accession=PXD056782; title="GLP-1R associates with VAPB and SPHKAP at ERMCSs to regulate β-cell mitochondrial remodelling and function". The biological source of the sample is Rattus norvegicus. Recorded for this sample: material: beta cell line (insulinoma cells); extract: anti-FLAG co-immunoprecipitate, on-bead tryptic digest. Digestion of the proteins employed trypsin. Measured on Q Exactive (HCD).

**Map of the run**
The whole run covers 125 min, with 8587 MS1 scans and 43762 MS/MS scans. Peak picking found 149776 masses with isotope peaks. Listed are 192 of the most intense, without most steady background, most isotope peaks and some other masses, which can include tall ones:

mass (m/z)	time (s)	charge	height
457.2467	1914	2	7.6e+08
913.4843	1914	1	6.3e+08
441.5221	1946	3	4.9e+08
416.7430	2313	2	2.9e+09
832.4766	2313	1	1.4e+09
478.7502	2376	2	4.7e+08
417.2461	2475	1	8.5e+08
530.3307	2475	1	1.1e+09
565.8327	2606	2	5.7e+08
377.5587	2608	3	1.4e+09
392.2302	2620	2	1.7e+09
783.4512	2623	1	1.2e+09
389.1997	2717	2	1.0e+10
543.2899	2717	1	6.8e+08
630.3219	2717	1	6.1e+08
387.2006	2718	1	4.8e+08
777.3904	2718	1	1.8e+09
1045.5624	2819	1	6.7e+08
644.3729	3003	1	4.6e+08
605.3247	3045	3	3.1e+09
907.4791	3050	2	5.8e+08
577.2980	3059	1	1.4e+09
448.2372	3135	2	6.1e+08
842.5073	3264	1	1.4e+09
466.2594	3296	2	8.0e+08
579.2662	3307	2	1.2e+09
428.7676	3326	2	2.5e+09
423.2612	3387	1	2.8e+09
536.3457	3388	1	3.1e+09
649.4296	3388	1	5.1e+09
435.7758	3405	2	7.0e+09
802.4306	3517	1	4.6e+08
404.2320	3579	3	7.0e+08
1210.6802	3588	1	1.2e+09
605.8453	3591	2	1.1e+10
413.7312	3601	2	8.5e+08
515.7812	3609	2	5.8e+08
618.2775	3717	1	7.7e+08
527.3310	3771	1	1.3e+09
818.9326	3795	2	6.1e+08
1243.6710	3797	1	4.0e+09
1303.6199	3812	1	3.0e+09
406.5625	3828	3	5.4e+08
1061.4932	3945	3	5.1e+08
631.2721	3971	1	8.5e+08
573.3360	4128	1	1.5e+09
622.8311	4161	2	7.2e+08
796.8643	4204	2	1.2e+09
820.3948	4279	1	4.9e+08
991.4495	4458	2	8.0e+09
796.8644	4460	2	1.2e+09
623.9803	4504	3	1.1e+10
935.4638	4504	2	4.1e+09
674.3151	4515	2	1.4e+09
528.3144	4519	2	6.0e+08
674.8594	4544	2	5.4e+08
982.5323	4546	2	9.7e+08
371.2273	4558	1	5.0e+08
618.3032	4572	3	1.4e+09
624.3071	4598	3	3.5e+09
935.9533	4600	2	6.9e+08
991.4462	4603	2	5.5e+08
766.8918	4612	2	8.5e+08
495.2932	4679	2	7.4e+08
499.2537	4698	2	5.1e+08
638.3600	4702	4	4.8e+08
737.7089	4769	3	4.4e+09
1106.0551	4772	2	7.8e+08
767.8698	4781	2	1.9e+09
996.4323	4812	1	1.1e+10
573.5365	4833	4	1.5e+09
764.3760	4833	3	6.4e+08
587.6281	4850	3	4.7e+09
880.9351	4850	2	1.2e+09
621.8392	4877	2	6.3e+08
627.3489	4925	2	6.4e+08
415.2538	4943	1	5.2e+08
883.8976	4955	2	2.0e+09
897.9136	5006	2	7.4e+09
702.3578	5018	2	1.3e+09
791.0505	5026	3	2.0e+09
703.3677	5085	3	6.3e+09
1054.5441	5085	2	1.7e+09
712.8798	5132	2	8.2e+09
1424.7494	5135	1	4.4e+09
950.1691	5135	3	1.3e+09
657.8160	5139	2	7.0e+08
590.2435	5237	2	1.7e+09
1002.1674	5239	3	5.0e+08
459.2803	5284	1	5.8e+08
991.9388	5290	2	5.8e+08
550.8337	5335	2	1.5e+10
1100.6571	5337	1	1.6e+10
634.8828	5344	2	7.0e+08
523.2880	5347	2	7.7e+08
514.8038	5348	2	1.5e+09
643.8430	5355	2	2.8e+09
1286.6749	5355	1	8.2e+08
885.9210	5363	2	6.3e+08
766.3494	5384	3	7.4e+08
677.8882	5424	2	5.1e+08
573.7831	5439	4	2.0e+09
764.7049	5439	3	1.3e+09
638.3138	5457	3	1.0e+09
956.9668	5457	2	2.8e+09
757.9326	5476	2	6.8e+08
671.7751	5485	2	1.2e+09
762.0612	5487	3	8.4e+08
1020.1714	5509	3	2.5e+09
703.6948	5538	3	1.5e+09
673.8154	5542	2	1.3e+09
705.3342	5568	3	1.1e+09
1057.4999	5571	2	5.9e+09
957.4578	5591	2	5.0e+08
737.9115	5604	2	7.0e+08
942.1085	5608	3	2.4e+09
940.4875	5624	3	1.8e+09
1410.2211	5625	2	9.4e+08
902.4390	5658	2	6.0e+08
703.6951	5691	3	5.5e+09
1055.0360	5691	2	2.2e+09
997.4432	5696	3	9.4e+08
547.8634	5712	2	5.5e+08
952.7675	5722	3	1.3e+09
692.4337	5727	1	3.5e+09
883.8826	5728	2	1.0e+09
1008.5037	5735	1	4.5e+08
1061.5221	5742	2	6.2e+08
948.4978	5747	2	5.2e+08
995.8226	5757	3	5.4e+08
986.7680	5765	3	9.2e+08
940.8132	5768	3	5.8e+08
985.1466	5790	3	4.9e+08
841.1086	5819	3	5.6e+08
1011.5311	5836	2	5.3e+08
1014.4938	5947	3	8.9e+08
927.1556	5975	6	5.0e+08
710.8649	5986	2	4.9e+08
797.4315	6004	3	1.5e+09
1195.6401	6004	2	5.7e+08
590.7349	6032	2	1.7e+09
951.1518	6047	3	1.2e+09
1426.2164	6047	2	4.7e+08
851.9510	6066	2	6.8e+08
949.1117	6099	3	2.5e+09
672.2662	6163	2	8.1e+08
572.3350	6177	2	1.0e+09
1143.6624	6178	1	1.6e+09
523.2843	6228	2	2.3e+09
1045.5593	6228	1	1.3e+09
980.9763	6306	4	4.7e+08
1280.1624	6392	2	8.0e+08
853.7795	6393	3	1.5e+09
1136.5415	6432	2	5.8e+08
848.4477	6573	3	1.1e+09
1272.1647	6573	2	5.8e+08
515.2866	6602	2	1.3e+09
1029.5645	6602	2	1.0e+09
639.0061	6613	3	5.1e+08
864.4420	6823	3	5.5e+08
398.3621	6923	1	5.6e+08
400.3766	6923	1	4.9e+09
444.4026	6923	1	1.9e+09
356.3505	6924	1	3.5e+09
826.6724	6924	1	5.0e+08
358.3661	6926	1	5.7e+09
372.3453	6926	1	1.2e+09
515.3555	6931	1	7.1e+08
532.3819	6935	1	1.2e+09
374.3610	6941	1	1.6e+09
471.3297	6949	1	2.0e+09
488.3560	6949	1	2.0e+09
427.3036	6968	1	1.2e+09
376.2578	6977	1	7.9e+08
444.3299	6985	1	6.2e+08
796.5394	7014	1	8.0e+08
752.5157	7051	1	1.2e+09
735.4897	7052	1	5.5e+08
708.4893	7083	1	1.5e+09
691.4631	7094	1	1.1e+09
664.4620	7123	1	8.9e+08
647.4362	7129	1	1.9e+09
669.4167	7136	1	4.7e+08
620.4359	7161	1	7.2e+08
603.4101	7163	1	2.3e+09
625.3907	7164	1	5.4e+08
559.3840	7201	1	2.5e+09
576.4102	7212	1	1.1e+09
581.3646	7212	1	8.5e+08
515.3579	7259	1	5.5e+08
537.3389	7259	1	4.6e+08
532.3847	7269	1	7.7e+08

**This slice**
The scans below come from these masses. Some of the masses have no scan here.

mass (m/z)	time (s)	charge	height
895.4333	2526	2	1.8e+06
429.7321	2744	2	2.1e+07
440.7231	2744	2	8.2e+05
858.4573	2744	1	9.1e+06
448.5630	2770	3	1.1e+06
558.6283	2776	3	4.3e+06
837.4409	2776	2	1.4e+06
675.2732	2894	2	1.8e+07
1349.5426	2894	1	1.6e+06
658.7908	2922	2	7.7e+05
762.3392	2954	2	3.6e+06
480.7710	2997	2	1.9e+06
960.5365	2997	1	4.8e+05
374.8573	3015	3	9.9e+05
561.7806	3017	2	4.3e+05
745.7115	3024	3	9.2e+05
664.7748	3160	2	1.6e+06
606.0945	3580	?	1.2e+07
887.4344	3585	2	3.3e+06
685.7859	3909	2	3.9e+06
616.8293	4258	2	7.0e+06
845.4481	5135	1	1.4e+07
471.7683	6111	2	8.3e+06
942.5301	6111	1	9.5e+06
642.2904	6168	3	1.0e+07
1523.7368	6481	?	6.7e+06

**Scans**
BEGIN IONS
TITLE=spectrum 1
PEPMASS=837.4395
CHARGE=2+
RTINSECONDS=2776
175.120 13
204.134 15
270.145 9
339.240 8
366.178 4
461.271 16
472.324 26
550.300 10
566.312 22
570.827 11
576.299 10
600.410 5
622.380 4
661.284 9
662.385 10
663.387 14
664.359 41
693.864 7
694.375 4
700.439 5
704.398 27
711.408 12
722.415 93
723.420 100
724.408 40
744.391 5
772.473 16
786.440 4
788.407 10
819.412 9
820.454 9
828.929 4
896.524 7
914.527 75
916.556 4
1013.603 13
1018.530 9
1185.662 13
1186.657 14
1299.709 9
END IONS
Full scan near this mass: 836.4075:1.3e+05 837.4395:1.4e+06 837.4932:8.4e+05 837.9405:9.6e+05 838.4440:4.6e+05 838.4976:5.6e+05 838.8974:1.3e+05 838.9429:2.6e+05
Leading candidate: VSTSNGDVPLKDGTVGK, near certain, 99%
Peak identities:
204.13 → y2+
270.15 → b3-H2O+
339.24 → int. PLK
461.27 → y5+
576.30 → y6+
661.28 → b7+
693.86 → y14++
704.40 → y7+
744.39 → y15++
828.93 → p-NH3++
896.52 → y9-H2O+
914.53 → y9+
1013.60 → y10+
1185.66 → y12+
1186.66 → y12+ iso1
1299.71 → y13+

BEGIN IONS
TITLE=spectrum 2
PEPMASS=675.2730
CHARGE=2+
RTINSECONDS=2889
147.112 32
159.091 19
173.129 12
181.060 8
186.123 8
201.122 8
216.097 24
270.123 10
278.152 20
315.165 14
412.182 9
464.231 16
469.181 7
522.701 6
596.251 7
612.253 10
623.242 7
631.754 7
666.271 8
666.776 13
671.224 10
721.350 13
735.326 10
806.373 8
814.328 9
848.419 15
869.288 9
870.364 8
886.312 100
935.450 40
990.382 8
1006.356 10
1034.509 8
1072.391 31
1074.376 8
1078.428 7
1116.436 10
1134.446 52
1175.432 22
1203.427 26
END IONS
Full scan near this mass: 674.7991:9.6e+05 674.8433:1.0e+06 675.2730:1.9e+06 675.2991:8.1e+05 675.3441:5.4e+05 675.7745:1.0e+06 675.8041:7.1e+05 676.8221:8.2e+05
Leading candidate: SQGSTSNSDWMK with a sodium ion in place of a proton (+21.982 Da) (unlocalised), very likely, 90%
Peak identities:
147.11 → y1+
159.09 → Imm-W
216.10 → b2+
278.15 → y2+
464.23 → y3+
623.24 → y11-NH3++
631.75 → y11++
666.27 → p-H2O++
666.78 → p-H2O++ iso1
869.29 → b9-NH3+
886.31 → b9+
1072.39 → b10+
1116.44 → y10-H2O+
1134.45 → y10+
1175.43 → a11+
1203.43 → b11+

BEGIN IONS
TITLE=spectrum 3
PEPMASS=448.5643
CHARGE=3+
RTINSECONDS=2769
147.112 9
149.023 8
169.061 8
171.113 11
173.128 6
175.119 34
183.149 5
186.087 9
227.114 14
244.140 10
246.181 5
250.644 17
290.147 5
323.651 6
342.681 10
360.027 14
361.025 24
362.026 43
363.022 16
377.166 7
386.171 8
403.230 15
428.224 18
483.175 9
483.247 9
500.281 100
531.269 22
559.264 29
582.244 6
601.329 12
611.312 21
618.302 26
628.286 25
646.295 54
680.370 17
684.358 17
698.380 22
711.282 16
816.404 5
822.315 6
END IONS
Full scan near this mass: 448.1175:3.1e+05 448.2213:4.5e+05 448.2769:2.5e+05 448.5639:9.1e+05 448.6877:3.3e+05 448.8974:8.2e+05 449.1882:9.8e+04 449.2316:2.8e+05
Leading candidate: SRPSMSPTPLDR, near certain, 99%
Peak identities:
175.12 → y1+
227.11 → b2-NH3+
244.14 → b2+
250.64 → y4++
290.15 → y2+
323.65 → b6++
403.23 → y3+
428.22 → b4+
500.28 → y4+
531.27 → a5+
559.26 → b5+
601.33 → y5+
618.30 → a6+
628.29 → b6-H2O+
646.30 → b6+
680.37 → y6-H2O+
698.38 → y6+

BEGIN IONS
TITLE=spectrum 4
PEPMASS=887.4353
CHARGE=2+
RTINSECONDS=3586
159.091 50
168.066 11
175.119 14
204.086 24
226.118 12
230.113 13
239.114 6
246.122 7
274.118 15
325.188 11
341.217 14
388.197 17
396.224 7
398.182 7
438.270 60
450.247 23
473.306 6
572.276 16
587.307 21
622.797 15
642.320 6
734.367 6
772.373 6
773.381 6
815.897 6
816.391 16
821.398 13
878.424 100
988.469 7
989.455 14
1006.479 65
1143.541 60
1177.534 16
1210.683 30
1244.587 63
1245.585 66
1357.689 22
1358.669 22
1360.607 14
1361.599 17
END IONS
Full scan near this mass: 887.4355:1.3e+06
Leading candidate: no peptide assigned

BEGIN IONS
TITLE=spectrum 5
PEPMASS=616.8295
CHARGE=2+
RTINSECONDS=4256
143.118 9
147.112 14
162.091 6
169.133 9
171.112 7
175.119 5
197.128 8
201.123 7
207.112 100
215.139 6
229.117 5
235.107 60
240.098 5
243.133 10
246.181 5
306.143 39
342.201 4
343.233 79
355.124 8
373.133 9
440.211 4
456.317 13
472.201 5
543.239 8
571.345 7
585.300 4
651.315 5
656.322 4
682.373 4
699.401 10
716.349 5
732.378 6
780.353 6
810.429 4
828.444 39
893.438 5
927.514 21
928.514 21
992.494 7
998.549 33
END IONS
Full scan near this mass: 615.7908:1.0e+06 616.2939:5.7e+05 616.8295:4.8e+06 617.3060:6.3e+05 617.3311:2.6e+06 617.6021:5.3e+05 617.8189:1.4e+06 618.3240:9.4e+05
Leading candidate: SFAVEQDIPVK, near certain, 99%
Peak identities:
143.12 → int. AV-CO
147.11 → y1+
169.13 → int. PV-CO
171.11 → int. AV
197.13 → int. PV
201.12 → int. VE-CO
207.11 → a2+
229.12 → int. VE
235.11 → b2+
246.18 → y2+
306.14 → b3+
343.23 → y3+
355.12 → int. EQD-H2O
373.13 → int. EQD
456.32 → y4+
472.20 → int. VEQD
571.35 → y5+
682.37 → y6-NH3+
699.40 → y6+
810.43 → y7-H2O+
828.44 → y7+
927.51 → y8+
928.51 → y8+ iso1
998.55 → y9+

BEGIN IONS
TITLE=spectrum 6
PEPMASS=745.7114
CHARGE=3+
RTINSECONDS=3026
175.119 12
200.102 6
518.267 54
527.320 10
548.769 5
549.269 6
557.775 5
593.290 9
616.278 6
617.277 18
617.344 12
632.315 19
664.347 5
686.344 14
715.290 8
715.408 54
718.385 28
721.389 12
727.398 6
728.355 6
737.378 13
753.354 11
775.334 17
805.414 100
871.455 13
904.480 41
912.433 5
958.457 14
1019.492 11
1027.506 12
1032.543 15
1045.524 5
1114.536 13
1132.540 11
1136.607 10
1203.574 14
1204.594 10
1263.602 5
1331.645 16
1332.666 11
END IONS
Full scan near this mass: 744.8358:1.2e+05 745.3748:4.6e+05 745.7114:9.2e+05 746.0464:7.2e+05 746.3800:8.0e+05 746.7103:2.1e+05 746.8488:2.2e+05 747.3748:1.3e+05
Leading candidate: KGVLEAEGSSSSAQVSTVGQASR, near certain, 99%
Peak identities:
175.12 → y1+
200.10 → int. AQ
518.27 → y5+
527.32 → b5+
557.78 → b12-H2O++
593.29 → b13-H2O++
617.34 → y6+
718.39 → y7+
727.40 → b7+
805.41 → y8+
871.46 → b9+
904.48 → y9+
1027.51 → b11-H2O+
1032.54 → y10+
1045.52 → b11+
1114.54 → b12-H2O+
1132.54 → b12+
1203.57 → b13+
1331.65 → b14+

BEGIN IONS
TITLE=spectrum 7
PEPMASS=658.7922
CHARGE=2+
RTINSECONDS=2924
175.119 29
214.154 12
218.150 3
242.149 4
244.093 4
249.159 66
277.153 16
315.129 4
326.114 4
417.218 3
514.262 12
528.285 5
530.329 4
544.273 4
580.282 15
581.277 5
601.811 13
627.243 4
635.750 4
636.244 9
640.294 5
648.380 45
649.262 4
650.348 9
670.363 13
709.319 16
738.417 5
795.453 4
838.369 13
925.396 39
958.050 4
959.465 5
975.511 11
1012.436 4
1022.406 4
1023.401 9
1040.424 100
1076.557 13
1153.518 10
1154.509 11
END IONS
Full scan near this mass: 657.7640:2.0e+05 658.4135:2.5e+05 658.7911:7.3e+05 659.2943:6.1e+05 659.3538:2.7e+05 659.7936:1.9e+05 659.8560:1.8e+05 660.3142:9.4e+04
Leading candidate: YLDSEEYQNR, near certain, 99%
Peak identities:
175.12 → y1+
249.16 → a2+
277.15 → b2+
417.22 → y3+
580.28 → y4+
709.32 → y5+
838.37 → y6+
925.40 → y7+
1022.41 → y8-H2O+
1023.40 → y8-NH3+
1040.42 → y8+
1153.52 → y9+

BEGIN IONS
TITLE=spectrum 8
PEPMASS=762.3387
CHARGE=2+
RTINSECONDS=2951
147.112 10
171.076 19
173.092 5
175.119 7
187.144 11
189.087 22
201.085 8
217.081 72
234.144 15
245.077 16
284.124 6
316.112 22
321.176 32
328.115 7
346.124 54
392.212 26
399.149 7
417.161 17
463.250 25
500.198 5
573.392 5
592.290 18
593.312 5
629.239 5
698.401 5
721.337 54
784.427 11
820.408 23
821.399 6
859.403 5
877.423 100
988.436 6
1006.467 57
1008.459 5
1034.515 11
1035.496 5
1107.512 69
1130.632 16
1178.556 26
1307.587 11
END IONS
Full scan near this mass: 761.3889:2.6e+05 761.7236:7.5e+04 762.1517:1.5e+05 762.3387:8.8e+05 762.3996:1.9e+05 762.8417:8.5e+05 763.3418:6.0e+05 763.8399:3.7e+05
Leading candidate: TDEATEGVEEAASSK, near certain, 99%
Peak identities:
147.11 → y1+
173.09 → int. AT
189.09 → a2+
201.09 → int. EA
217.08 → b2+
234.14 → y2+
245.08 → int. DE
316.11 → int. DEA
321.18 → y3+
328.12 → b3-H2O+
346.12 → b3+
392.21 → y4+
399.15 → b4-H2O+
417.16 → b4+
463.25 → y5+
500.20 → b5-H2O+
592.29 → y6+
629.24 → b6-H2O+
721.34 → y7+
820.41 → y8+
877.42 → y9+
1006.47 → y10+
1107.51 → y11+
1178.56 → y12+
1307.59 → y13+

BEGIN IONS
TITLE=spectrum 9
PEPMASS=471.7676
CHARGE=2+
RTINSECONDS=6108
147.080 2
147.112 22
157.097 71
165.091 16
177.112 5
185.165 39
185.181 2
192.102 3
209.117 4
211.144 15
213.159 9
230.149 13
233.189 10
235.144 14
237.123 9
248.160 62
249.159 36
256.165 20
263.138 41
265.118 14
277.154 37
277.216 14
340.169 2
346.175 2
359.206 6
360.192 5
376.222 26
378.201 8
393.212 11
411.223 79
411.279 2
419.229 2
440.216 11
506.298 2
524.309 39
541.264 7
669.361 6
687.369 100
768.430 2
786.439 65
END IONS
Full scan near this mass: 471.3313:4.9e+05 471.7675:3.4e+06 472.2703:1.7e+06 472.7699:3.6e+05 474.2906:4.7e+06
Leading candidate: [Carbamyl]-IVYLYTK, very likely, 90%
Peak identities:
147.11 → y1+
157.10 → b1+
230.15 → y2-H2O+
235.14 → int. VY-CO
237.12 → int. YT-CO
248.16 → y2+
249.16 → int. YL-CO
256.17 → b2+
263.14 → int. VY
265.12 → int. YT
277.15 → int. YL
360.19 → int. LYT-H2O
376.22 → int. VYL
378.20 → int. LYT
393.21 → y3-H2O+
411.22 → y3+
419.23 → b3+
440.22 → int. YLY
506.30 → y4-H2O+
524.31 → y4+
541.26 → int. YLYT
669.36 → y5-H2O+
687.37 → y5+
768.43 → y6-H2O+
786.44 → y6+

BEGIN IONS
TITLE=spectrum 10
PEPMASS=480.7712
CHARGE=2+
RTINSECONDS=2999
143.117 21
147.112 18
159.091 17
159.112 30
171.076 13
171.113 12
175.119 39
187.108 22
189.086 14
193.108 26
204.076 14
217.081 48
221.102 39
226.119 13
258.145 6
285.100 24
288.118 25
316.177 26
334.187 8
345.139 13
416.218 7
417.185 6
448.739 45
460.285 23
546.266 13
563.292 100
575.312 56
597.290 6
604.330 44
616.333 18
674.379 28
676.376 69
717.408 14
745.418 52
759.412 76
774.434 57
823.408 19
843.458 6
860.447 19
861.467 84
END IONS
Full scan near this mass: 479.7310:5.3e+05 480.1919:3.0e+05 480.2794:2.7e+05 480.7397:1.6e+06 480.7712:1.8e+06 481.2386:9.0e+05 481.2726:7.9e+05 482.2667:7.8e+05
Leading candidate: VSGLSEQLK, near certain, 99%
Peak identities:
147.11 → y1+
159.11 → a2+
187.11 → b2+
226.12 → b3-H2O+
258.15 → int. SGL
345.14 → int. SEQ
604.33 → y5+
717.41 → y6+
774.43 → y7+
843.46 → y8-H2O+
861.47 → y8+

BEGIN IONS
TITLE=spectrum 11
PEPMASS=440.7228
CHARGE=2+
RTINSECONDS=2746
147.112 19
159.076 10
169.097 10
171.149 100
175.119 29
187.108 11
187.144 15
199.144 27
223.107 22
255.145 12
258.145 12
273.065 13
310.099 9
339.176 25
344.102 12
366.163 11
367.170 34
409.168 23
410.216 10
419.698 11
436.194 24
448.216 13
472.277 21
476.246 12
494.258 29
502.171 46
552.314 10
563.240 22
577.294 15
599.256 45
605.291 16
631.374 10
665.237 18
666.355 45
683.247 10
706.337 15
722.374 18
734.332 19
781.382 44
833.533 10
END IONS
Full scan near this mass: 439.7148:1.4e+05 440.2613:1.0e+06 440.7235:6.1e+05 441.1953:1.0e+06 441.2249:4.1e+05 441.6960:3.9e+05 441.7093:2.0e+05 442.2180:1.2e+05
Leading candidate: GTLDPVEK + a sodium ion in place of a proton (+21.982 Da) (site open), very likely, 90%
Peak identities:
147.11 → y1+
159.08 → b2+
258.15 → y2-H2O+
409.17 → b4+
472.28 → y4+
577.29 → a6+
605.29 → b6+
706.34 → a7+
722.37 → y6+
734.33 → b7+

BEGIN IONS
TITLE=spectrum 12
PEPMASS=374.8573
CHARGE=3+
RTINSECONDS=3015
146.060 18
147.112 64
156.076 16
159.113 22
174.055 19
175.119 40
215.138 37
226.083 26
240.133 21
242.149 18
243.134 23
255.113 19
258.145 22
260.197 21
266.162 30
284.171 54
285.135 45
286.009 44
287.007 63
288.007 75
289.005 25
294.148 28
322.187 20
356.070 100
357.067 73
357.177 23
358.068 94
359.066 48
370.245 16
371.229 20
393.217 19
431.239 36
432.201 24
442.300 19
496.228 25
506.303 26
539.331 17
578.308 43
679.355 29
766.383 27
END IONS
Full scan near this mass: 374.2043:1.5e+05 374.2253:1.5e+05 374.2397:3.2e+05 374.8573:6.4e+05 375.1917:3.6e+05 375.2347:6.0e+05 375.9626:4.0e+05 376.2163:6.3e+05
Leading candidate: LENSTFFHK, near certain, 99%
Peak identities:
147.11 → y1+
215.14 → a2+
243.13 → b2+
266.16 → y2-H2O+
284.17 → y2+
294.15 → y7+++
357.18 → b3+
431.24 → y3+
432.20 → y7-NH3++
578.31 → y4+
679.36 → y5+
766.38 → y6+

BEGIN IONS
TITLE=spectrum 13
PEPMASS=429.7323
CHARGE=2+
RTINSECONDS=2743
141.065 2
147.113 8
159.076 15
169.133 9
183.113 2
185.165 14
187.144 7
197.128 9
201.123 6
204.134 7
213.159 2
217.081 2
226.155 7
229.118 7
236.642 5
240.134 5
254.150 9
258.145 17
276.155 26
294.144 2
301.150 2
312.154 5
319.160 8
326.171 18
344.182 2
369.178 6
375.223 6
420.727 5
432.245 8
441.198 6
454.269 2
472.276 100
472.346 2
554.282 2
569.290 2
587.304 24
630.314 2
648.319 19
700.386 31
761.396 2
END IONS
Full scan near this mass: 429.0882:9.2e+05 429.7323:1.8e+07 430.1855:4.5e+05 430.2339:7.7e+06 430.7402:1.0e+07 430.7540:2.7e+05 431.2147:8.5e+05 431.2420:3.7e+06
Against scan 11, this peptide measures about 21.98 Da lighter. The peaks in common include scan 11's b2+, y1+ and y4+. Shifted by that mass: scan 11's y6+ to 700.39.
Leading candidate: GTLDPVEK, near certain, 99%
Peak identities:
141.07 → b2-H2O+
147.11 → y1+
159.08 → b2+
169.13 → int. PV-CO
197.13 → int. PV
201.12 → int. LD-CO
229.12 → int. LD
236.64 → y4++
254.15 → b3-H2O+
258.15 → y2-H2O+
276.16 → y2+
312.15 → int. DPV
326.17 → int. LDP
369.18 → b4-H2O+
375.22 → y3+
420.73 → p-H2O++
441.20 → int. DPVE
454.27 → y4-H2O+
472.28 → y4+
569.29 → y5-H2O+
587.30 → y5+
700.39 → y6+

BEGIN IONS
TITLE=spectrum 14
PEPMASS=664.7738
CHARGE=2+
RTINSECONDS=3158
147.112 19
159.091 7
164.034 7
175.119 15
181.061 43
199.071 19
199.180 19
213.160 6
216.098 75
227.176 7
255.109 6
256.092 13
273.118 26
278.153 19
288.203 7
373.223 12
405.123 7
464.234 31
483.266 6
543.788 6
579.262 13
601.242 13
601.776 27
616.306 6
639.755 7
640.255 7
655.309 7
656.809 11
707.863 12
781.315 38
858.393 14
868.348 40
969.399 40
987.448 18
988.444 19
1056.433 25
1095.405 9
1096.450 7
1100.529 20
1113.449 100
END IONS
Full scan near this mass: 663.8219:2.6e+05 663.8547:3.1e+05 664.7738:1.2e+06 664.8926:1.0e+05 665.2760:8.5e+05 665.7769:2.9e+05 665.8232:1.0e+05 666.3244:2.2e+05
Relative to scan 2, the neutral mass is about 21.00 Da lighter. Recurring here: that scan's b2+, y1+, y2+ and y3+. Moved by the same mass: that scan's y10+ to 1113.45.
Leading candidate: SQGSTSN[Deamidated]SDWMK, very likely, 95%
Peak identities:
147.11 → y1+
159.09 → Imm-W
199.07 → b2-NH3+
216.10 → b2+
255.11 → b3-H2O+
256.09 → b3-NH3+
273.12 → b3+
278.15 → y2+
405.12 → int. SN[Deamidated]SD
464.23 → y3+
579.26 → y4+
781.32 → y6+
868.35 → y7+
969.40 → y8+
1056.43 → y9+
1113.45 → y10+

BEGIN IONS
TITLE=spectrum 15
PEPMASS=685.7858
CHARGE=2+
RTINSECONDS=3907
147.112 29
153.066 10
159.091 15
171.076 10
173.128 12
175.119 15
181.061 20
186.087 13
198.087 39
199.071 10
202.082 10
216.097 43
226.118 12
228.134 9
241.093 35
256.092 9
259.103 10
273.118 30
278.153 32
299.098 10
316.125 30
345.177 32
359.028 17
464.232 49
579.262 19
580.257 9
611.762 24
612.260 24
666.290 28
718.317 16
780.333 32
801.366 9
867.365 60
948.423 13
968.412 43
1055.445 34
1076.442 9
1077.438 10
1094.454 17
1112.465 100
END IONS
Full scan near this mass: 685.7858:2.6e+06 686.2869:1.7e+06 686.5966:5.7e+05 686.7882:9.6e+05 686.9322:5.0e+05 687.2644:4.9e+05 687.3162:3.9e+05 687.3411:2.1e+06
Compared with scan 2, this peptide measures about 21.03 Da heavier. Recurring here: that scan's y1+, y2+ and y3+.
Leading candidate: [Carbamyl]-SQGSTSNSDWMK, very likely, 90%
Peak identities:
147.11 → y1+
159.09 → Imm-W
186.09 → int. QG
202.08 → int. SN
241.09 → b2-H2O+
259.10 → b2+
273.12 → int. QGS
278.15 → y2+
299.10 → b3-NH3+
316.13 → b3+
464.23 → y3+
579.26 → y4+
611.76 → y11-H2O++
612.26 → y11-H2O++ iso1
666.29 → y5+
780.33 → y6+
867.37 → y7+
968.41 → y8+
1055.45 → y9+
1094.45 → y10-H2O+
1112.47 → y10+

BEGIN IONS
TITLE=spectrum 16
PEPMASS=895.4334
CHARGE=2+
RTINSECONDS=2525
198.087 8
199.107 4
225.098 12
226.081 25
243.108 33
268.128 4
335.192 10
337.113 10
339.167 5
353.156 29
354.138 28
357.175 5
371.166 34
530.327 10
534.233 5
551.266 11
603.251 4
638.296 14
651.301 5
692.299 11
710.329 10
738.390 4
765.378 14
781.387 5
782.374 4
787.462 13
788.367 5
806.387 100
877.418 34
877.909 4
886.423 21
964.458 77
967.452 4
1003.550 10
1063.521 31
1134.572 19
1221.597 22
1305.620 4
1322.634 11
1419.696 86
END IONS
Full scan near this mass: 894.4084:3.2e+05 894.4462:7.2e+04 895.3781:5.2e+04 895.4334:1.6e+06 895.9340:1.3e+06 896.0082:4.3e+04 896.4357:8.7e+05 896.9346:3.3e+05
Leading candidate: QNQPTSAVSAPASSETSK, near certain, 99%
Peak identities:
199.11 → int. PT
225.10 → b2-H2O+
226.08 → b2-NH3+
243.11 → b2+
335.19 → y3+
353.16 → b3-H2O+
354.14 → b3-NH3+
357.18 → int. PTSA
371.17 → b3+
534.23 → y5-NH3+
551.27 → y5+
638.30 → y6+
692.30 → y7-NH3+
765.38 → y16-H2O++
788.37 → y8-H2O+
806.39 → y8+
877.42 → y9+
886.42 → p-H2O++
964.46 → y10+
967.45 → b10-NH3+
1063.52 → y11+
1134.57 → y12+
1221.60 → y13+
1305.62 → y14-NH3+
1322.63 → y14+
1419.70 → y15+

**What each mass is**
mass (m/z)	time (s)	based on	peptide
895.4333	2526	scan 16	QNQPTSAVSAPASSETSK
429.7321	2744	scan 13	GTLDPVEK
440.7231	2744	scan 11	GTLDPVEK and a sodium ion in place of a proton (+21.982 Da), position not fixed by the fragments
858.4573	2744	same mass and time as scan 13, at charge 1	GTLDPVEK
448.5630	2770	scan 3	SRPSMSPTPLDR
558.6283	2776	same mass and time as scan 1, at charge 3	VSTSNGDVPLKDGTVGK
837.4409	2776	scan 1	VSTSNGDVPLKDGTVGK
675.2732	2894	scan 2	SQGSTSNSDWMK with a sodium ion in place of a proton (+21.982 Da) (unlocalised)
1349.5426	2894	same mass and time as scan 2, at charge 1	SQGSTSNSDWMK plus a sodium ion in place of a proton (+21.982 Da), site not determined
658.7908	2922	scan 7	YLDSEEYQNR
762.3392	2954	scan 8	TDEATEGVEEAASSK
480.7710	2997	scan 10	VSGLSEQLK
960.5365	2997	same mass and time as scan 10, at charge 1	VSGLSEQLK
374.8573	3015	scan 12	LENSTFFHK
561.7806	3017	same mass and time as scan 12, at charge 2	LENSTFFHK
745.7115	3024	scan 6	KGVLEAEGSSSSAQVSTVGQASR
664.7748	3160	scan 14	SQGSTSN[Deamidated]SDWMK
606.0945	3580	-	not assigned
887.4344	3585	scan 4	not assigned
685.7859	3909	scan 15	[Carbamyl]-SQGSTSNSDWMK
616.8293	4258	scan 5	SFAVEQDIPVK
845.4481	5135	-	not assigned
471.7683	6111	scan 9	[Carbamyl]-IVYLYTK
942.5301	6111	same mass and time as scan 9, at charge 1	[Carbamyl]-IVYLYTK
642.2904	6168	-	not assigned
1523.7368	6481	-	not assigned